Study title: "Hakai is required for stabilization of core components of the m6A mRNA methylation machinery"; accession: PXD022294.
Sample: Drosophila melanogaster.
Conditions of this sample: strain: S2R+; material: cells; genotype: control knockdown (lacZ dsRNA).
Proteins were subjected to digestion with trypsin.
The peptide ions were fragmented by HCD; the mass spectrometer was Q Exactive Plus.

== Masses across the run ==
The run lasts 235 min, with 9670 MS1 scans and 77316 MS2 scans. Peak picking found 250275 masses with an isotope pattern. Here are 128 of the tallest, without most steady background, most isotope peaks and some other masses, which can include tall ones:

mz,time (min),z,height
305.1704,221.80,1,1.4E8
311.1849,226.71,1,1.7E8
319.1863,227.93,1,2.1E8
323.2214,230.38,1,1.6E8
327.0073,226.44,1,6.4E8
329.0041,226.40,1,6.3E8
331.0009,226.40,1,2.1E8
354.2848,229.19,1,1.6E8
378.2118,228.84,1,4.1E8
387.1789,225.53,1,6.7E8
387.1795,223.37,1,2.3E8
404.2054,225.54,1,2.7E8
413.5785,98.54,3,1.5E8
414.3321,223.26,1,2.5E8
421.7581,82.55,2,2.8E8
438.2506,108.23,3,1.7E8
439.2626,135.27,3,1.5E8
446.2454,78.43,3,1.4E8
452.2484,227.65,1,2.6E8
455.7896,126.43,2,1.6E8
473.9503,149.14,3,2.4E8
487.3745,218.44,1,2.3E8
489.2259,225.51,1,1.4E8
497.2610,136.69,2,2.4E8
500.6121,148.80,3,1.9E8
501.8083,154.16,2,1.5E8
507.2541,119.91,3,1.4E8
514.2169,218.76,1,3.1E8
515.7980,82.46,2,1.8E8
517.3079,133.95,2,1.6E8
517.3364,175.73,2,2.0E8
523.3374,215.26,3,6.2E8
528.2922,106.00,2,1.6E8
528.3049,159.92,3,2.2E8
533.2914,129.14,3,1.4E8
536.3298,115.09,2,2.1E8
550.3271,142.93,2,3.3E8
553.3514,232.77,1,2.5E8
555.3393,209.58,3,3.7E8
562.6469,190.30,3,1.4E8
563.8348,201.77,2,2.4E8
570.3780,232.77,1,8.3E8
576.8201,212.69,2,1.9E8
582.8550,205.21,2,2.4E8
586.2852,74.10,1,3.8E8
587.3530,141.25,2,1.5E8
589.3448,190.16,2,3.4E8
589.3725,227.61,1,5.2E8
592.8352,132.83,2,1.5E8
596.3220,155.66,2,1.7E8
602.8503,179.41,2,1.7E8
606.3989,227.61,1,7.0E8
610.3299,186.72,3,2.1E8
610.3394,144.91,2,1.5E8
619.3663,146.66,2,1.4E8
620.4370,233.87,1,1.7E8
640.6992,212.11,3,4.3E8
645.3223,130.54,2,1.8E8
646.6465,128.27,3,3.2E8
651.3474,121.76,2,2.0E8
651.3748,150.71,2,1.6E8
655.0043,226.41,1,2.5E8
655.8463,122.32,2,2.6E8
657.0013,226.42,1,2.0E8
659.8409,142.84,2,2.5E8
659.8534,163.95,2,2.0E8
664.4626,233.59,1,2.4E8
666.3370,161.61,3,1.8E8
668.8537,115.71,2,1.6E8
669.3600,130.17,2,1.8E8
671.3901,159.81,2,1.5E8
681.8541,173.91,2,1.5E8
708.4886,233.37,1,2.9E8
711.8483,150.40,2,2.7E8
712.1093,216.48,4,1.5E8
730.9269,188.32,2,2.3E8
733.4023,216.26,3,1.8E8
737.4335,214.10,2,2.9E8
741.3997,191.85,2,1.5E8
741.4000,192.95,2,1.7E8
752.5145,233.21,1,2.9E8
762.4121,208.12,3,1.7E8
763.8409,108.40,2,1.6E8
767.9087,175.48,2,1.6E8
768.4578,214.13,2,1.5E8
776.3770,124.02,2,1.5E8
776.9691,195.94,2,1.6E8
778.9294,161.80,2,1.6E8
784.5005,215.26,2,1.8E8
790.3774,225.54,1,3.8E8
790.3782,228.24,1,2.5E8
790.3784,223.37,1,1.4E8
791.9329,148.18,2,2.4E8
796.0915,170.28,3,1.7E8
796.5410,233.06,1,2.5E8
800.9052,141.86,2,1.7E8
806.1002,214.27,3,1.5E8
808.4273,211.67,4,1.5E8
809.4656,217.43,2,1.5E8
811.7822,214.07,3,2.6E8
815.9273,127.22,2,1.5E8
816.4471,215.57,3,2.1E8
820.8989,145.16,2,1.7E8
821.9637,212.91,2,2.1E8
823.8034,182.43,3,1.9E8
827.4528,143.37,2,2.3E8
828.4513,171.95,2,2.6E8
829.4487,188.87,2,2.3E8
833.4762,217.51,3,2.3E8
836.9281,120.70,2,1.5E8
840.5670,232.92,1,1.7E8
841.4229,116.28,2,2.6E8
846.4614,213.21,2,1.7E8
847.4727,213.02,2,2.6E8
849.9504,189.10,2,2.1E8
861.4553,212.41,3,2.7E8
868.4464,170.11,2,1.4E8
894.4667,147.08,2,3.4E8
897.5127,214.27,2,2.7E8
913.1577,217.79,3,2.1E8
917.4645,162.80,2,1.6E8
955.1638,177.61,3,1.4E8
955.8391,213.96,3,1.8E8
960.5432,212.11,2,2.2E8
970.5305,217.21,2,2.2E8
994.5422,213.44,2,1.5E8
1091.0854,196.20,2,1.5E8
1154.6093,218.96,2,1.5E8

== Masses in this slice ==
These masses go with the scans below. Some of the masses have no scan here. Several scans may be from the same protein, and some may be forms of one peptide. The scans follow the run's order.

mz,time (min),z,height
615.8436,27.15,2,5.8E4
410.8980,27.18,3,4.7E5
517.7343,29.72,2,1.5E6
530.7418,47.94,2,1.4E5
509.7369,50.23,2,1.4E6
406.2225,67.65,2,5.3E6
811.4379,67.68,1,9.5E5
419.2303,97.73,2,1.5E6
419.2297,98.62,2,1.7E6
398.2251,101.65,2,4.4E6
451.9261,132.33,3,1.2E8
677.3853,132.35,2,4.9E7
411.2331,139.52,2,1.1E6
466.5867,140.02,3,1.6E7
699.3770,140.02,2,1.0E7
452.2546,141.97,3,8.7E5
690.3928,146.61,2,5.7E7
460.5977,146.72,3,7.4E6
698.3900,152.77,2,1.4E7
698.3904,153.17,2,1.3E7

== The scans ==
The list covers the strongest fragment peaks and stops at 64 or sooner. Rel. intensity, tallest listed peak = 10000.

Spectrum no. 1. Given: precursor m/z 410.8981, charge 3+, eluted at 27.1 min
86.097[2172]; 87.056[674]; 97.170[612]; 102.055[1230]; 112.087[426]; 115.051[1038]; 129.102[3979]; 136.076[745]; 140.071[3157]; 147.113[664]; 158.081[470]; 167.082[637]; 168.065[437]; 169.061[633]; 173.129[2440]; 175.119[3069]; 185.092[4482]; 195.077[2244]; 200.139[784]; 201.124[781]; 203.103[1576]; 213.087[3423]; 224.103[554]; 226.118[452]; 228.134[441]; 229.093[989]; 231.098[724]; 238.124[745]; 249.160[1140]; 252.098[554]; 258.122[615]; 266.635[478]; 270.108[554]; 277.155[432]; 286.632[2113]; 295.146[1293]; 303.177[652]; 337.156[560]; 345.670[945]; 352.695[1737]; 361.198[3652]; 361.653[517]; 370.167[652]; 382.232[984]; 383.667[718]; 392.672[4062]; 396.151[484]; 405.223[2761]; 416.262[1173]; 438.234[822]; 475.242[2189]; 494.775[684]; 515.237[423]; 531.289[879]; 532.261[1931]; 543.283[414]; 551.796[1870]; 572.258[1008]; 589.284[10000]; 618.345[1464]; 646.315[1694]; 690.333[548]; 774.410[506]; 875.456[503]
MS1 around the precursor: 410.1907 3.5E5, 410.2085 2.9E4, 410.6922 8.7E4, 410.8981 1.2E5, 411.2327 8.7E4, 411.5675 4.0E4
Sequence: KNLTKDDLQR (almost certain)
Source protein: Eukaryotic translation initiation factor 3 subunit A (eIF3a, Q9VN25)
Assignments: y1 (175.119), y2 (303.177), y3 (416.262), y4 (531.289), y5 (646.315), y6 (774.410), y7 (875.456), y7++ (438.234), y8++ (494.775), y9++ (551.796), y9-NH3++ (543.283), b2-NH3 (226.118), prec-NH3+++ (405.223), Imm-L/I (86.097), Imm-N (87.056), Imm-R-NH3 (112.087)
Another precursor seems to contribute: ETGGNWR (2+, m/z 410.19): b2 (231.098), y2 (361.198), y3 (475.242), y4 (532.261), y5 (589.284), y6 (690.333)

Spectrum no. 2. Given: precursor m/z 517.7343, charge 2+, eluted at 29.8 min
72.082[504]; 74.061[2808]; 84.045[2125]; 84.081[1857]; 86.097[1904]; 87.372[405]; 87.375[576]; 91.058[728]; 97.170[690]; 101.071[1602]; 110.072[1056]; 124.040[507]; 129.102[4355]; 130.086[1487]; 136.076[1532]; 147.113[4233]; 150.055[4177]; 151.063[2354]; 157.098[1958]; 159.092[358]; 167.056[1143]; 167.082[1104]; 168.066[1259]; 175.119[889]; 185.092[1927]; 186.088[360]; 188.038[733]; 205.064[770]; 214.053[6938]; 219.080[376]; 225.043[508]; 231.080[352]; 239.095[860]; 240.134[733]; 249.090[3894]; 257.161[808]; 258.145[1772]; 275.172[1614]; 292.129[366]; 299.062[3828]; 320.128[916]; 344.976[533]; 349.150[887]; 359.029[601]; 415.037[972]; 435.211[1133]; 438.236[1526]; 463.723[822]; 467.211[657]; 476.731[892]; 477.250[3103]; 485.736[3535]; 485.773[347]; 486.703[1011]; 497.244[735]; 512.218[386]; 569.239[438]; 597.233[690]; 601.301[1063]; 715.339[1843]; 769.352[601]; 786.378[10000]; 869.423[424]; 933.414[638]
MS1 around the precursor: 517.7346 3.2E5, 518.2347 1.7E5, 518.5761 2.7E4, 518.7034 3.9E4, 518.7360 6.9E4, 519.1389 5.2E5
Sequence: TM[Oxidation]ANYYQK (almost certain)
Source protein: Eukaryotic translation initiation factor 3 subunit A (eIF3a, Q9VN25)
Assignments: y1 (147.113), y2 (275.172), y3 (438.236), y4 (601.301), y5 (715.339), y6 (786.378), y7 (933.414), y7++ (467.211), b2 (249.090), b3 (320.128), b5 (597.233), y1-H2O (129.102), y1-NH3 (130.086), y2-H2O (257.161), y2-NH3 (258.145), y6-NH3 (769.352), y7-CH4SO++ (435.211), b2-CH4SO (185.092), b2-H2O (231.080), a1 (74.061), a3 (292.129), a5 (569.239), prec-CH4SO++ (485.736), int ANY (349.150), int ANYY (512.218), Imm-Q-NH3 (84.045), Imm-K-NH3 (84.081), Imm-Q (101.071), Imm-Y (136.076)

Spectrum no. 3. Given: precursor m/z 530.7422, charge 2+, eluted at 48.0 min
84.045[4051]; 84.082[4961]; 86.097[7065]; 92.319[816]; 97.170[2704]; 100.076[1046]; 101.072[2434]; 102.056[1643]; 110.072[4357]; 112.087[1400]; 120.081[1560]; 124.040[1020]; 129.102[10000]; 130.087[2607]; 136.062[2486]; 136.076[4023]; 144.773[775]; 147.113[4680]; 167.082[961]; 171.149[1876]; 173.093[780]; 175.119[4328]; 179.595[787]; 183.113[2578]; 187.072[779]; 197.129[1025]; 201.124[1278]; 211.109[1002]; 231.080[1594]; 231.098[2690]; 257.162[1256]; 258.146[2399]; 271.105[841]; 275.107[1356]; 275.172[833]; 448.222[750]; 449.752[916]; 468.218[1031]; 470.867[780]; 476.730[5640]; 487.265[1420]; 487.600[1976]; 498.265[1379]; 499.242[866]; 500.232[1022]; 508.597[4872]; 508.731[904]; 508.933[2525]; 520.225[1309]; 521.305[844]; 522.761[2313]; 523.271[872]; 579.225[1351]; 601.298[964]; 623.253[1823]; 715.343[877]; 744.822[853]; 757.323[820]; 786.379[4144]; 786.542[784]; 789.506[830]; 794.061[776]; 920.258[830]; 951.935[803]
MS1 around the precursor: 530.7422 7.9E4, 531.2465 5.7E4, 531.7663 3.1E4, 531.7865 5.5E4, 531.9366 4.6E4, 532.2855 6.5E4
Compared with scan 2, the neutral mass is about 26.02 Da heavier. Shared peaks include scan 2's y1, y2, y4, y5 and y6. Shifted by that mass: that scan's b2 to 275.107, b5 to 623.253.
Sequence: [Delta:H(2)C(2)]-TM[Oxidation]ANYYQK (highly likely)
Source protein: Eukaryotic translation initiation factor 3 subunit A (eIF3a, Q9VN25)
Assignments: y1 (147.113), y2 (275.172), y4 (601.298), y5 (715.343), y6 (786.379), b2 (275.107), b5 (623.253), y1-H2O (129.102), y1-NH3 (130.087), y2-H2O (257.162), y2-NH3 (258.146), b2-CH4SO (211.109), a1 (100.076), Imm-Q-NH3 (84.045), Imm-K-NH3 (84.082), Imm-Q (101.072), Imm-Y (136.076)

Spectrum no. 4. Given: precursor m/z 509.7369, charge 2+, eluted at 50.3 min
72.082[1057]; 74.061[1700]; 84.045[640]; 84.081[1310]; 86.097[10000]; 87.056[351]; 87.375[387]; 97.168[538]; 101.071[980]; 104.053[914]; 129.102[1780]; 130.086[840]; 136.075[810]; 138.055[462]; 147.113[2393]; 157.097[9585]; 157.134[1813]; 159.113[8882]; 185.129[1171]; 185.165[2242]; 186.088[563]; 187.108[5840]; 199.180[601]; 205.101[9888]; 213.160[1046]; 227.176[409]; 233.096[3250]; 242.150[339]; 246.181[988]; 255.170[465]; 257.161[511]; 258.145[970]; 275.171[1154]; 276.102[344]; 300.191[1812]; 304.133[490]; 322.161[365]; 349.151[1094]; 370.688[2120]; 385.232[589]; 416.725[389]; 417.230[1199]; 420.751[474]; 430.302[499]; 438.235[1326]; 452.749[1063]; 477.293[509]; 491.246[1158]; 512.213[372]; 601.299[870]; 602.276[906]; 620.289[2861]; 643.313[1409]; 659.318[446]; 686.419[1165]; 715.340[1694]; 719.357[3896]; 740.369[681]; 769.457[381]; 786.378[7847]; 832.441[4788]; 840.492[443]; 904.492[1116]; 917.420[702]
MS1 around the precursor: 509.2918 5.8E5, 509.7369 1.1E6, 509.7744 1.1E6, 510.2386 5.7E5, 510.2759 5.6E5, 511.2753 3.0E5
Compared with scan 2, the neutral mass is about 15.99 Da lighter. The peaks in common include that scan's y1, y2, y3, y4, y5 and y6. Moved by the same mass: that scan's b2 to 233.096, b3 to 304.133, y7 to 917.420.
Sequence: TMANYYQK (almost certain)
Source protein: Eukaryotic translation initiation factor 3 subunit A (eIF3a, Q9VN25)
Assignments: y1 (147.113), y2 (275.171), y3 (438.235), y4 (601.299), y5 (715.340), y6 (786.378), y7 (917.420), b2 (233.096), b3 (304.133), y1-H2O (129.102), y1-NH3 (130.086), y2-H2O (257.161), y2-NH3 (258.145), a1 (74.061), a2 (205.101), int ANY (349.151), int ANYY (512.213), Imm-Q-NH3 (84.045), Imm-K-NH3 (84.081), Imm-N (87.056), Imm-Q (101.071), Imm-M (104.053), Imm-Y (136.075)
Another precursor seems to contribute: IAM[Oxidation]QQAIVK (2+, m/z 509.29): b2 (185.129), y2 (246.181), y4 (430.302), b6 (659.318), y6 (686.419), y8 (904.492)

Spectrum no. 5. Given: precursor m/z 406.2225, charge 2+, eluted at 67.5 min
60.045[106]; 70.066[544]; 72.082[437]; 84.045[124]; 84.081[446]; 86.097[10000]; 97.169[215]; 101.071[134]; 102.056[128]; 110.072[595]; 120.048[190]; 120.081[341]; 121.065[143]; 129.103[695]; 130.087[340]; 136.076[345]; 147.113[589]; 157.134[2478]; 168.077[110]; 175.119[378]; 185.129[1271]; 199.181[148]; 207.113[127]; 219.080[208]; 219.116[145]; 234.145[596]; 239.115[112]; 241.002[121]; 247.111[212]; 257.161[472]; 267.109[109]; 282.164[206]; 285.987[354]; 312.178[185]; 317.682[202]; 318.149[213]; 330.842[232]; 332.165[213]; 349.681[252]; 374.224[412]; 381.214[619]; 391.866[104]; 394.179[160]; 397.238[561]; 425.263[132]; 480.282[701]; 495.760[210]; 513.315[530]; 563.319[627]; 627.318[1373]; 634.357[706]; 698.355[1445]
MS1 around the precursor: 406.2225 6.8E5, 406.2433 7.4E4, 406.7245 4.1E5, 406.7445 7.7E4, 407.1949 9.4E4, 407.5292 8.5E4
Sequence: LAM[Oxidation]VFSK (almost certain)
Source protein: Eukaryotic translation initiation factor 3 subunit A (eIF3a, Q9VN25)
Assignments: y1 (147.113), y2 (234.145), y3 (381.214), y4 (480.282), y5 (627.318), y6 (698.355), y6++ (349.681), b2 (185.129), b3 (332.165), y1-H2O (129.103), y1-NH3 (130.087), y5-CH4SO (563.319), y6-CH4SO (634.357), y6-CH4SO++ (317.682), a2 (157.134), prec-CH4SO++ (374.224), int AM[Oxidation] (219.080), int M[Oxidation]V-CO (219.116), int M[Oxidation]V (247.111), int AM[Oxidation]V (318.149), int M[Oxidation]VF (394.179), Imm-S (60.045), Imm-V (72.082), Imm-K-NH3 (84.081), Imm-L/I (86.097), Imm-F (120.081)

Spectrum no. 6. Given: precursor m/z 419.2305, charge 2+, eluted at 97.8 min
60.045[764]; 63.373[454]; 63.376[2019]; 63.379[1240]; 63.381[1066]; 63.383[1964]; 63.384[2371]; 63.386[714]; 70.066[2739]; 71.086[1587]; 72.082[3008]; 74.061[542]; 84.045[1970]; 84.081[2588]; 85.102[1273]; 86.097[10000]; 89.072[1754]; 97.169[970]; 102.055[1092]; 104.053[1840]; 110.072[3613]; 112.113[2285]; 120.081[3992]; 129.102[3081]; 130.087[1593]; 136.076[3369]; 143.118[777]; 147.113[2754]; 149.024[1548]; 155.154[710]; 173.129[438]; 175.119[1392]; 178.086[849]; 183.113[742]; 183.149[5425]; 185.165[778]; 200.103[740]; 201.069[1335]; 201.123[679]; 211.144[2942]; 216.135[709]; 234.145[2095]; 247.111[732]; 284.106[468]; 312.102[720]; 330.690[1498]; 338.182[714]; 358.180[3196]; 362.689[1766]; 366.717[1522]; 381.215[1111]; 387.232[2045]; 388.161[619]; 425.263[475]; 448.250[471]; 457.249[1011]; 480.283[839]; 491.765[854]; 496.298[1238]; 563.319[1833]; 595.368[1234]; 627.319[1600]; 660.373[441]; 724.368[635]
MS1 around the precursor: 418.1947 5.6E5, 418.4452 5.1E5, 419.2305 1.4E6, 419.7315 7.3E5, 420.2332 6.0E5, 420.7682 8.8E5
Sequence: no confident match

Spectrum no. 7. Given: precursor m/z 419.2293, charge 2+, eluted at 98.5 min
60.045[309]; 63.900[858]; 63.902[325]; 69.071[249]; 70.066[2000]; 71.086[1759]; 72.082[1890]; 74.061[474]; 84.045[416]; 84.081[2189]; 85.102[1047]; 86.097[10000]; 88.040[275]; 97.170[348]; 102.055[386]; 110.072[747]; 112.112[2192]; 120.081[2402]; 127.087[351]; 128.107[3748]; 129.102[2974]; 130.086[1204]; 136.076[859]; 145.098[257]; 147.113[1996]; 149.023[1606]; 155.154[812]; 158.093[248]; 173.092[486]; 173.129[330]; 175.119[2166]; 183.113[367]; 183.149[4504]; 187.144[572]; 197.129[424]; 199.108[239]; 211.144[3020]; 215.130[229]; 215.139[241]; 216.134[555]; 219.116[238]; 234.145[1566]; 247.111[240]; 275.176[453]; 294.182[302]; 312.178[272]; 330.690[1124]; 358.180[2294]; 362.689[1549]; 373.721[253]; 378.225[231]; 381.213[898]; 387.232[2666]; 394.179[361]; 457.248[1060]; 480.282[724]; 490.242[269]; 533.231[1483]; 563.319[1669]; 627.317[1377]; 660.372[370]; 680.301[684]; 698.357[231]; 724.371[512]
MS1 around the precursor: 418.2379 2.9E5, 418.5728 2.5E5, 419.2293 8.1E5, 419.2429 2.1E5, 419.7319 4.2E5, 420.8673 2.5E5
Compared with scan 5, the neutral mass is about 26.01 Da heavier. The peaks in common include that scan's y1, y2, y3, y4, y5 and y6. Shifted by that mass: scan 5's b2 to 211.144, b3 to 358.180.
Sequence: [Delta:H(2)C(2)]-LAM[Oxidation]VFSK (more likely than not)
Source protein: Eukaryotic translation initiation factor 3 subunit A (eIF3a, Q9VN25), if the peptide is right
Assignments: y1 (147.113), y2 (234.145), y3 (381.213), y4 (480.282), y5 (627.317), y6 (698.357), b2 (211.144), b3 (358.180), b4 (457.248), y1-H2O (129.102), y1-NH3 (130.086), y2-H2O (216.134), y5-CH4SO (563.319), b3-CH4SO (294.182), a1 (112.112), a2 (183.149), prec-CH4SO++ (387.232), int M[Oxidation]V-CO (219.116), int M[Oxidation]V (247.111), int M[Oxidation]VF (394.179), Imm-S (60.045), Imm-V (72.082), Imm-K-NH3 (84.081), Imm-L/I (86.097), Imm-F (120.081)

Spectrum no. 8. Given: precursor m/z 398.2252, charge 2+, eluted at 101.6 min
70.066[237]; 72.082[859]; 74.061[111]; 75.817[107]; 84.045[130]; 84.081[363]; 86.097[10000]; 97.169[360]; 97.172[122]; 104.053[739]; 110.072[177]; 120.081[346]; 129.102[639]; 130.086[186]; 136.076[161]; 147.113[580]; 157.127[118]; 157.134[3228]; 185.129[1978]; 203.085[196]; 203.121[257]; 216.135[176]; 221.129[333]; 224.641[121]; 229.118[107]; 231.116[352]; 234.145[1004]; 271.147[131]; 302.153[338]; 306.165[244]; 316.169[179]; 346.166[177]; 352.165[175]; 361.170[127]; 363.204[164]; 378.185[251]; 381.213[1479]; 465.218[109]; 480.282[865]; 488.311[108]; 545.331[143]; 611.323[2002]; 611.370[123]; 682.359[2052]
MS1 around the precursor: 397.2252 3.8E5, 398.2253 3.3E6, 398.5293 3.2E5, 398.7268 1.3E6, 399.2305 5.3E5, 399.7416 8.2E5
Against scan 5, the neutral mass is about 15.99 Da lighter. Recurring here: that scan's b2, y1, y2, y3 and y4. Moved by the same mass: that scan's b3 to 316.169, y5 to 611.323, y6 to 682.359.
Sequence: LAMVFSK (almost certain)
Source protein: Eukaryotic translation initiation factor 3 subunit A (eIF3a, Q9VN25)
Assignments: y1 (147.113), y2 (234.145), y3 (381.213), y4 (480.282), y5 (611.323), y5++ (306.165), y6 (682.359), b2 (185.129), b3 (316.169), y1-H2O (129.102), y1-NH3 (130.086), y2-H2O (216.135), y3-H2O (363.204), a2 (157.134), int AM (203.085), int MV-CO (203.121), int MV (231.116), int AMV (302.153), int MVF (378.185), int MVFS (465.218), Imm-V (72.082), Imm-K-NH3 (84.081), Imm-L/I (86.097), Imm-M (104.053), Imm-F (120.081)

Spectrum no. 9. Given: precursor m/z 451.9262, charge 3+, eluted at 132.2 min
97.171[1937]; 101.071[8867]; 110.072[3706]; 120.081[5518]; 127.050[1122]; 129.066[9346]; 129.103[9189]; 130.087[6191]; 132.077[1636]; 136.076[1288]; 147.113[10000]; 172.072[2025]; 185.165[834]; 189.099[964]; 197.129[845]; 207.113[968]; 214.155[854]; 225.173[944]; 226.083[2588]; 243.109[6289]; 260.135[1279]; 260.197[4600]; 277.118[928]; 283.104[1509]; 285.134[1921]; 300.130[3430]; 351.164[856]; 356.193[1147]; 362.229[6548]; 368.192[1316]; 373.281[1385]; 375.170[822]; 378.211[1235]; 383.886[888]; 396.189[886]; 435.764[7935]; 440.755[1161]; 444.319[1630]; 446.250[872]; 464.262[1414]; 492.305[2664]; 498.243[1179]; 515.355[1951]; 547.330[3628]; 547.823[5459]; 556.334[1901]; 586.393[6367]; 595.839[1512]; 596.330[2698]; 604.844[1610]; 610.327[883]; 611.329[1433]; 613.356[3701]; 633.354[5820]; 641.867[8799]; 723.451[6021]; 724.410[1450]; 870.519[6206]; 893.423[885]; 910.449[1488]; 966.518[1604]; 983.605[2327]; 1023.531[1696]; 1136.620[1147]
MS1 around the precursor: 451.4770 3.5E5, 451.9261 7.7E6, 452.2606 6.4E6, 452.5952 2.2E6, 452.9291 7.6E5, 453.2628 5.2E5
Sequence: AGNQLFHAAALLK (almost certain)
Source protein: Eukaryotic translation initiation factor 3 subunit A (eIF3a, Q9VN25)
Assignments: y1 (147.113), y2 (260.197), y3 (373.281), y4 (444.319), y5 (515.355), y6 (586.393), y7 (723.451), y7++ (362.229), y8 (870.519), y8++ (435.764), y9 (983.605), y9++ (492.305), y10++ (556.334), y11++ (613.356), y12++ (641.867), b2 (129.066), b3 (243.109), b9 (910.449), y1-H2O (129.103), y1-NH3 (130.087), y10-NH3++ (547.823), y11-NH3++ (604.844), y12-NH3++ (633.354), b3-NH3 (226.083), b9-NH3 (893.423), a2 (101.071), prec-NH3+++ (446.250), int GN (172.072), int FH (285.134), int GNQ (300.130), int NQL (356.193), Imm-H (110.072), Imm-F (120.081)

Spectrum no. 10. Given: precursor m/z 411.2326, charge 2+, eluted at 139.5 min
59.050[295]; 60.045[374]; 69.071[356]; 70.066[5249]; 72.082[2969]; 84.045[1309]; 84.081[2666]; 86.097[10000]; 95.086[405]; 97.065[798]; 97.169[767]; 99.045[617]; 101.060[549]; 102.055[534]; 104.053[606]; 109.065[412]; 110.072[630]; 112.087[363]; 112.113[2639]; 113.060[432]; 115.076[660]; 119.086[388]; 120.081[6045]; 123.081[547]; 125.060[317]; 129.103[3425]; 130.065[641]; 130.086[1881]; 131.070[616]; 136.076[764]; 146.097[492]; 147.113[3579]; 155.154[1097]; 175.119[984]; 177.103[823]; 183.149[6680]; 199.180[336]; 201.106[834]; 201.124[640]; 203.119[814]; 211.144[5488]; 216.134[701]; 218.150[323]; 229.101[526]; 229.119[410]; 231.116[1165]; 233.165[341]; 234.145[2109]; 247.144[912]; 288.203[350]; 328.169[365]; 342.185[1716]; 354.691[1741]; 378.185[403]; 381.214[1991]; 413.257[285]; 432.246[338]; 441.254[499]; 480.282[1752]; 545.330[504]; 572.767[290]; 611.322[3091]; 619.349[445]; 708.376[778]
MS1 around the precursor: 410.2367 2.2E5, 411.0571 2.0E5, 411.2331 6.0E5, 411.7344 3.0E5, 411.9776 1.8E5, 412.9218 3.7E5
Sequence: no peptide assigned

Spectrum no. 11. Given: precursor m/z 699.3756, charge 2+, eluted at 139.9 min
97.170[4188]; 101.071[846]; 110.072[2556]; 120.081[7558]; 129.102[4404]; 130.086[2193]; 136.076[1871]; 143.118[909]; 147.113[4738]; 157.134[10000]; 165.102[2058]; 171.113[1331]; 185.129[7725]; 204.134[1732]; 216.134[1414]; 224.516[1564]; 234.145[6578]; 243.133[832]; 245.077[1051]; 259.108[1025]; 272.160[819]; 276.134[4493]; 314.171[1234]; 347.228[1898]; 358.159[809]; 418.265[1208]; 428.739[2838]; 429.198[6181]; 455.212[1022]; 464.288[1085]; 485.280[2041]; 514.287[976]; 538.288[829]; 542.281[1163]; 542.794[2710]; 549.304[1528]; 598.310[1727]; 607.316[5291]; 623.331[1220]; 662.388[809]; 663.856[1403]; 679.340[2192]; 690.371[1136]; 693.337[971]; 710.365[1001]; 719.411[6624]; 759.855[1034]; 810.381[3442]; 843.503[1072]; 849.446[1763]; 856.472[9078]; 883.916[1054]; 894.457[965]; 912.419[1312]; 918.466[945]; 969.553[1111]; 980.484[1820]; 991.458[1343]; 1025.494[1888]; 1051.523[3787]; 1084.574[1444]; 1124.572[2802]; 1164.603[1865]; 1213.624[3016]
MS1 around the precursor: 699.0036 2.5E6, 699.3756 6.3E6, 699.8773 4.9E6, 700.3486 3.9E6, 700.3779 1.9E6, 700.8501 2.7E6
Sequence: AIEDIHGLMALSK (almost certain)
Source protein: Eukaryotic translation initiation factor 3 subunit A (eIF3a, Q9VN25)
Assignments: y1 (147.113), y2 (234.145), y3 (347.228), y4 (418.265), y5 (549.304), y6 (662.388), y7 (719.411), y8 (856.472), y8++ (428.739), y9 (969.553), y9++ (485.280), y10 (1084.574), y10++ (542.794), y11 (1213.624), y11++ (607.316), y12++ (663.856), b2 (185.129), b3 (314.171), b4 (429.198), b5 (542.281), b6 (679.340), b8 (849.446), b9 (980.484), b10 (1051.523), b11 (1164.603), y1-H2O (129.102), y1-NH3 (130.086), y2-H2O (216.134), y11-H2O++ (598.310), a2 (157.134), a5 (514.287), prec-H2O++ (690.371), int GL-CO (143.118), int GL (171.113), int IE (243.133), int ED (245.077), int ALS (272.160), int IED (358.159), Imm-H (110.072)

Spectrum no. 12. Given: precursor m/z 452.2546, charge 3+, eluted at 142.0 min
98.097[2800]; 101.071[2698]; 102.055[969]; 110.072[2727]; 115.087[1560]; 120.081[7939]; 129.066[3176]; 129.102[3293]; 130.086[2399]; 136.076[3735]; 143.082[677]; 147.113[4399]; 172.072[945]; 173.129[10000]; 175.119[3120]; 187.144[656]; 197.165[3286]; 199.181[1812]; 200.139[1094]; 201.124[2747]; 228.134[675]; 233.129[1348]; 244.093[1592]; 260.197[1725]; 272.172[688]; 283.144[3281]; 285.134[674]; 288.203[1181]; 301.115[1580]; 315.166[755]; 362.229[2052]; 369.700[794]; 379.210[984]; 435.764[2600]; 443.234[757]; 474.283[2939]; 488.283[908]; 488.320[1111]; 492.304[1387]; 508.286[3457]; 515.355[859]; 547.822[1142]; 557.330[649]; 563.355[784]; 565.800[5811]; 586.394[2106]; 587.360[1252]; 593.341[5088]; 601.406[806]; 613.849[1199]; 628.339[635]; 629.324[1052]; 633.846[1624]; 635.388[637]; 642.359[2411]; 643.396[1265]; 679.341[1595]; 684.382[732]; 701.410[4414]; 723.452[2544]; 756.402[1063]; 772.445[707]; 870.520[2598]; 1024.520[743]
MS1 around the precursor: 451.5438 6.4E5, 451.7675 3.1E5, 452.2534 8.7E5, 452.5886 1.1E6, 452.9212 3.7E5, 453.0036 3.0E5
Against scan 9, this peptide measures about 0.99 Da heavier. The peaks in common include scan 9's y2, y5, y6, y7, y7++, y8, y8++ and y9++. Moved by the same mass, divided by the ion's charge: scan 9's b3 to 244.093, y11++ to 613.849, y12++ to 642.359.
Sequence: AGN[Deamidated]QLFHAAALLK (highly likely); alternatively AGNQ[Deamidated]LFHAAALLK (less likely)
These differ only in where the modification sits.
Source protein: Eukaryotic translation initiation factor 3 subunit A (eIF3a, Q9VN25)
Assignments, taking the likeliest candidate: y1 (147.113), y2 (260.197), y3++ (187.144), y5 (515.355), y6 (586.394), y7 (723.452), y7++ (362.229), y8 (870.520), y8++ (435.764), y9++ (492.304), y11++ (613.849), y12++ (642.359), b2 (129.066), b3 (244.093), y1-H2O (129.102), y1-NH3 (130.086), y10-NH3++ (547.822), y12-NH3++ (633.846), a2 (101.071), int GN[Deamidated]Q (301.115), Imm-H (110.072), Imm-F (120.081)

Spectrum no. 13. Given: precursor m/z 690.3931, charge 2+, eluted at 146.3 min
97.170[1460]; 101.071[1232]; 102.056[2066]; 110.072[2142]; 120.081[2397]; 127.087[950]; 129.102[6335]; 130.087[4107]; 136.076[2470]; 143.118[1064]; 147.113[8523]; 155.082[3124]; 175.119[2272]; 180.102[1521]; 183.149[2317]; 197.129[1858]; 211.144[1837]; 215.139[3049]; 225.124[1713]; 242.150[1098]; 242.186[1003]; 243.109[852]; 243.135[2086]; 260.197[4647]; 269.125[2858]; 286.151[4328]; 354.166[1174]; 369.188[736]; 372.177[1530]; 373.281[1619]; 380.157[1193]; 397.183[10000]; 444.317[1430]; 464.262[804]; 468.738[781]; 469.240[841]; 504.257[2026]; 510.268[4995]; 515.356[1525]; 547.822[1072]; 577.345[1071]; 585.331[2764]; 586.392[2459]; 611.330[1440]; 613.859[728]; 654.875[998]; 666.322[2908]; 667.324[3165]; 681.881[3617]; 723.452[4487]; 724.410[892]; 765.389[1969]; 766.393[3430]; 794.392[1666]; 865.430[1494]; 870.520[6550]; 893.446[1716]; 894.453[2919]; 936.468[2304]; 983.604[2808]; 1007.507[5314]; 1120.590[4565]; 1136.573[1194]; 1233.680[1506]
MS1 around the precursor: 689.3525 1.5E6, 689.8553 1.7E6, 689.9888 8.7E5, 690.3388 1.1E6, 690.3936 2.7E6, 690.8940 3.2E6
Sequence: [Delta:H(2)C(2)]-AGNQLFHAAALLK (about even)
Source protein: Eukaryotic translation initiation factor 3 subunit A (eIF3a, Q9VN25), if the peptide is right
Assignments: y1 (147.113), y2 (260.197), y3 (373.281), y4 (444.317), y5 (515.356), y6 (586.392), y7 (723.452), y8 (870.520), y9 (983.604), b2 (155.082), b3 (269.125), b4 (397.183), b5 (510.268), b7 (794.392), b8 (865.430), b9 (936.468), b9++ (468.738), b10 (1007.507), b10++ (504.257), b11 (1120.590), b12 (1233.680), y1-H2O (129.102), y1-NH3 (130.087), y2-H2O (242.186), y10-NH3++ (547.822), b4-NH3 (380.157), a2 (127.087), a4 (369.188), prec-NH3++ (681.881), int QL (242.150), int NQ (243.109), Imm-Q (101.071), Imm-H (110.072), Imm-F (120.081), b9++ isotope (469.240)

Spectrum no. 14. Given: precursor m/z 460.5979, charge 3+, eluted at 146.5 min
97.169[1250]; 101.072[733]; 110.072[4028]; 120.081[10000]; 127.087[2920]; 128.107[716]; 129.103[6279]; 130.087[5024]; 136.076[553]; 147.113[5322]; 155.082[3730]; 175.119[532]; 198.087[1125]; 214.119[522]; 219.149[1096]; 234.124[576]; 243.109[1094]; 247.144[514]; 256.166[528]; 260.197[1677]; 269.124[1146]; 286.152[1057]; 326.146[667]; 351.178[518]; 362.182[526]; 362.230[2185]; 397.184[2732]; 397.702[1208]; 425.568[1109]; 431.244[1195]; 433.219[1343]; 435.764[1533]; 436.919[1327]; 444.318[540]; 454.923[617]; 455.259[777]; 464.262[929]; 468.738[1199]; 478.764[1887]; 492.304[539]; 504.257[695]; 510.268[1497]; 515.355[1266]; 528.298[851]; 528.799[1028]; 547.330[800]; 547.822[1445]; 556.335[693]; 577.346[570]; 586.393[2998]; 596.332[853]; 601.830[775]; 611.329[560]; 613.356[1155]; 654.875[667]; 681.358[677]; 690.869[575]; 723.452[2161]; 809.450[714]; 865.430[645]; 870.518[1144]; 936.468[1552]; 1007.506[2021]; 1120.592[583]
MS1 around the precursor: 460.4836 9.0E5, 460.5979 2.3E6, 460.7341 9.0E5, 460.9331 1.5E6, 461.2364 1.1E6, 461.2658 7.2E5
Compared with scan 9, the neutral mass is about 26.02 Da heavier. The peaks in common include scan 9's y6, y7, y7++, y8, y8++, y9++, y10++ and y11++. Moved by the same mass: that scan's b2 to 155.082, b3 to 269.124, b9 to 936.468.
Sequence: [Delta:H(2)C(2)]-AGNQLFHAAALLK (more likely than not)
Source protein: Eukaryotic translation initiation factor 3 subunit A (eIF3a, Q9VN25), if the peptide is right
Assignments: y1 (147.113), y2 (260.197), y4 (444.318), y5 (515.355), y6 (586.393), y7 (723.452), y7++ (362.230), y8 (870.518), y8++ (435.764), y9++ (492.304), y10++ (556.335), y11++ (613.356), b2 (155.082), b3 (269.124), b4 (397.184), b5 (510.268), b7++ (397.702), b8 (865.430), b8++ (433.219), b9 (936.468), b9++ (468.738), b10 (1007.506), b10++ (504.257), b11 (1120.592), y1-H2O (129.103), y1-NH3 (130.087), y10-NH3++ (547.822), a2 (127.087), prec-NH3+++ (454.923), int AAA (214.119), int NQ (243.109), int AAL (256.166), int HAAA (351.178), Imm-Q (101.072), Imm-H (110.072), Imm-F (120.081), prec-NH3+++ isotope (455.259)

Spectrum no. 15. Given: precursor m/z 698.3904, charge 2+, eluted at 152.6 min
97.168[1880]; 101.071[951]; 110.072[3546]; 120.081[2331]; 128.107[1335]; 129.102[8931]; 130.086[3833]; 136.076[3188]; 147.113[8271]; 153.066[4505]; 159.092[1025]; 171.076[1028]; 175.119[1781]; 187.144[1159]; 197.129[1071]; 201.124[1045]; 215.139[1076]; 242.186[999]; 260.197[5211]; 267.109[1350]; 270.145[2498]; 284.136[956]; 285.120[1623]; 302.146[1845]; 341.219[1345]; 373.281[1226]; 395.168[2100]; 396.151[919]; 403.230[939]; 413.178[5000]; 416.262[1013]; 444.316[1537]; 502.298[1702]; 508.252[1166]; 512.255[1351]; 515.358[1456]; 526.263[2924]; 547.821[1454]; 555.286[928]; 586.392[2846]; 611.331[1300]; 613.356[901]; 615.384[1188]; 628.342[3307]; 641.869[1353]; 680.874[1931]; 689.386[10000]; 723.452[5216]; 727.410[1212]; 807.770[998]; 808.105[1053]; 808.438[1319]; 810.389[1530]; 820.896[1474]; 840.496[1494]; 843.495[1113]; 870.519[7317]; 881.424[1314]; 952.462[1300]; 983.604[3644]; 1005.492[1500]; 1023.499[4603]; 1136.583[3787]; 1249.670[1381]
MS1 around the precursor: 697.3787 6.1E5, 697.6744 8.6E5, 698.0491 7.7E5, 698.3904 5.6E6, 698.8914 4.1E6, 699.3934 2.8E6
Compared with scan 9, this peptide measures about 42.01 Da heavier. Shared peaks include that scan's y4, y5, y6, y7, y8, y9, y11++ and y12++. Shifted by that mass: scan 9's b2 to 171.076, b3 to 285.120, b9 to 952.462.
Sequence: [Acetyl]-AGNQLFHAAALLK (about even)
Source protein: Eukaryotic translation initiation factor 3 subunit A (eIF3a, Q9VN25), if the peptide is right
Assignments: y1 (147.113), y2 (260.197), y3 (373.281), y4 (444.316), y5 (515.358), y6 (586.392), y7 (723.452), y8 (870.519), y9 (983.604), y11++ (613.356), y12++ (641.869), b2 (171.076), b3 (285.120), b4 (413.178), b5 (526.263), b7 (810.389), b8 (881.424), b9 (952.462), b10 (1023.499), b10++ (512.255), b11 (1136.583), b12 (1249.670), y1-H2O (129.102), y1-NH3 (130.086), y2-H2O (242.186), y10-NH3++ (547.821), b2-H2O (153.066), b3-H2O (267.109), b4-H2O (395.168), b4-NH3 (396.151), b5-H2O (508.252), b10-H2O (1005.492), prec-H2O++ (689.386), Imm-Q (101.071), Imm-H (110.072), Imm-F (120.081)

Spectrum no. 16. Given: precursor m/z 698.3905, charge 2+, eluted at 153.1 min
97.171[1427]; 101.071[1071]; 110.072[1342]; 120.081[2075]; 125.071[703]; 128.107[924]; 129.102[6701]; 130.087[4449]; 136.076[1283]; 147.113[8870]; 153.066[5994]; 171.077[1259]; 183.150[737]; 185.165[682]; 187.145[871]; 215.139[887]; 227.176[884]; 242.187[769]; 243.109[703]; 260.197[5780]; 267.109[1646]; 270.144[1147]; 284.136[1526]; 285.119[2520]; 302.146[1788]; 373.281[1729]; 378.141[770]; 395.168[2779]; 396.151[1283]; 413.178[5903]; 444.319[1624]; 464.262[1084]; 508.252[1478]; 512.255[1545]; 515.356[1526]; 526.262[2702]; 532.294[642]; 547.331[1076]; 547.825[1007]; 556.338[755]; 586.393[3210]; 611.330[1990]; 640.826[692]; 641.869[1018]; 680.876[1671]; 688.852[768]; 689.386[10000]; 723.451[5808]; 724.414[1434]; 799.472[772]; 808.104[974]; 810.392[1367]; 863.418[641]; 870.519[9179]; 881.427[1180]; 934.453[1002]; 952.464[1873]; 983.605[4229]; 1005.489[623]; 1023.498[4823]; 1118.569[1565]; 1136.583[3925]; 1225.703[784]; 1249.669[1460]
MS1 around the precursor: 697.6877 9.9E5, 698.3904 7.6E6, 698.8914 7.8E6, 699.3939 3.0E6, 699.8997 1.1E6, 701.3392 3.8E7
Compared with scan 9, the neutral mass is about 42.01 Da heavier. The peaks in common include that scan's y4, y5, y6, y7, y8, y9, y10++ and y12++. Shifted by that mass: that scan's b2 to 171.077, b3 to 285.119, b9 to 952.464.
Sequence: [Acetyl]-AGNQLFHAAALLK (about even)
Source protein: Eukaryotic translation initiation factor 3 subunit A (eIF3a, Q9VN25), if the peptide is right
Assignments: y1 (147.113), y2 (260.197), y3 (373.281), y4 (444.319), y5 (515.356), y6 (586.393), y7 (723.451), y8 (870.519), y9 (983.605), y10++ (556.338), y11 (1225.703), y12++ (641.869), b2 (171.077), b3 (285.119), b4 (413.178), b5 (526.262), b7 (810.392), b8 (881.427), b9 (952.464), b10 (1023.498), b10++ (512.255), b11 (1136.583), b12 (1249.669), y1-H2O (129.102), y1-NH3 (130.087), y2-H2O (242.187), y10-NH3++ (547.825), b2-H2O (153.066), b3-H2O (267.109), b4-H2O (395.168), b4-NH3 (396.151), b5-H2O (508.252), b8-H2O (863.418), b9-H2O (934.453), b10-H2O (1005.489), b11-H2O (1118.569), prec-H2O++ (689.386), int LL (227.176), int NQ (243.109), Imm-Q (101.071), Imm-H (110.072), Imm-F (120.081)

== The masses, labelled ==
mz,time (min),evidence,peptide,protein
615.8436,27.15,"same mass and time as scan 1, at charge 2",KNLTKDDLQR,eIF3a
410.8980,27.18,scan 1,KNLTKDDLQR,eIF3a
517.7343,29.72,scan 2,TM[Oxidation]ANYYQK,eIF3a
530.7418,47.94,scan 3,[Delta:H(2)C(2)]-TM[Oxidation]ANYYQK,eIF3a
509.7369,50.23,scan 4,TMANYYQK,eIF3a
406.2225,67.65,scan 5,LAM[Oxidation]VFSK,eIF3a
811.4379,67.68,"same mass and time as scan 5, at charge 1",LAM[Oxidation]VFSK,eIF3a
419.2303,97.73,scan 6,unlabelled,-
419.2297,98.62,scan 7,[Delta:H(2)C(2)]-LAM[Oxidation]VFSK (uncertain),"eIF3a, if the peptide is right"
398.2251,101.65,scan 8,LAMVFSK,eIF3a
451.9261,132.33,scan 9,AGNQLFHAAALLK,eIF3a
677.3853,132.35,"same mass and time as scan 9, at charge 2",AGNQLFHAAALLK,eIF3a
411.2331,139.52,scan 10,unlabelled,-
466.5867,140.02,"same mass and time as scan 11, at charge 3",AIEDIHGLMALSK,eIF3a
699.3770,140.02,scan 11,AIEDIHGLMALSK,eIF3a
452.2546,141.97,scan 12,AGN[Deamidated]QLFHAAALLK (site uncertain),eIF3a
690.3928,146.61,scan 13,[Delta:H(2)C(2)]-AGNQLFHAAALLK (only a guess),"eIF3a, if the peptide is right"
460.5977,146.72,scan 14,[Delta:H(2)C(2)]-AGNQLFHAAALLK (uncertain),"eIF3a, if the peptide is right"
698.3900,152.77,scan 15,[Acetyl]-AGNQLFHAAALLK (uncertain),"eIF3a, if the peptide is right"
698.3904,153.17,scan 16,[Acetyl]-AGNQLFHAAALLK (uncertain),"eIF3a, if the peptide is right"

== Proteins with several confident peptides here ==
- Scans 1, 2, 3, 4, 5, 8, 9, 11 and 12: 5 peptides of Eukaryotic translation initiation factor 3 subunit A (eIF3a, Q9VN25). These scans cover residues 256-268, 275-302 and 312-321 of its 1140 residues. Scans 7, 13, 14, 15 and 16 may belong here too.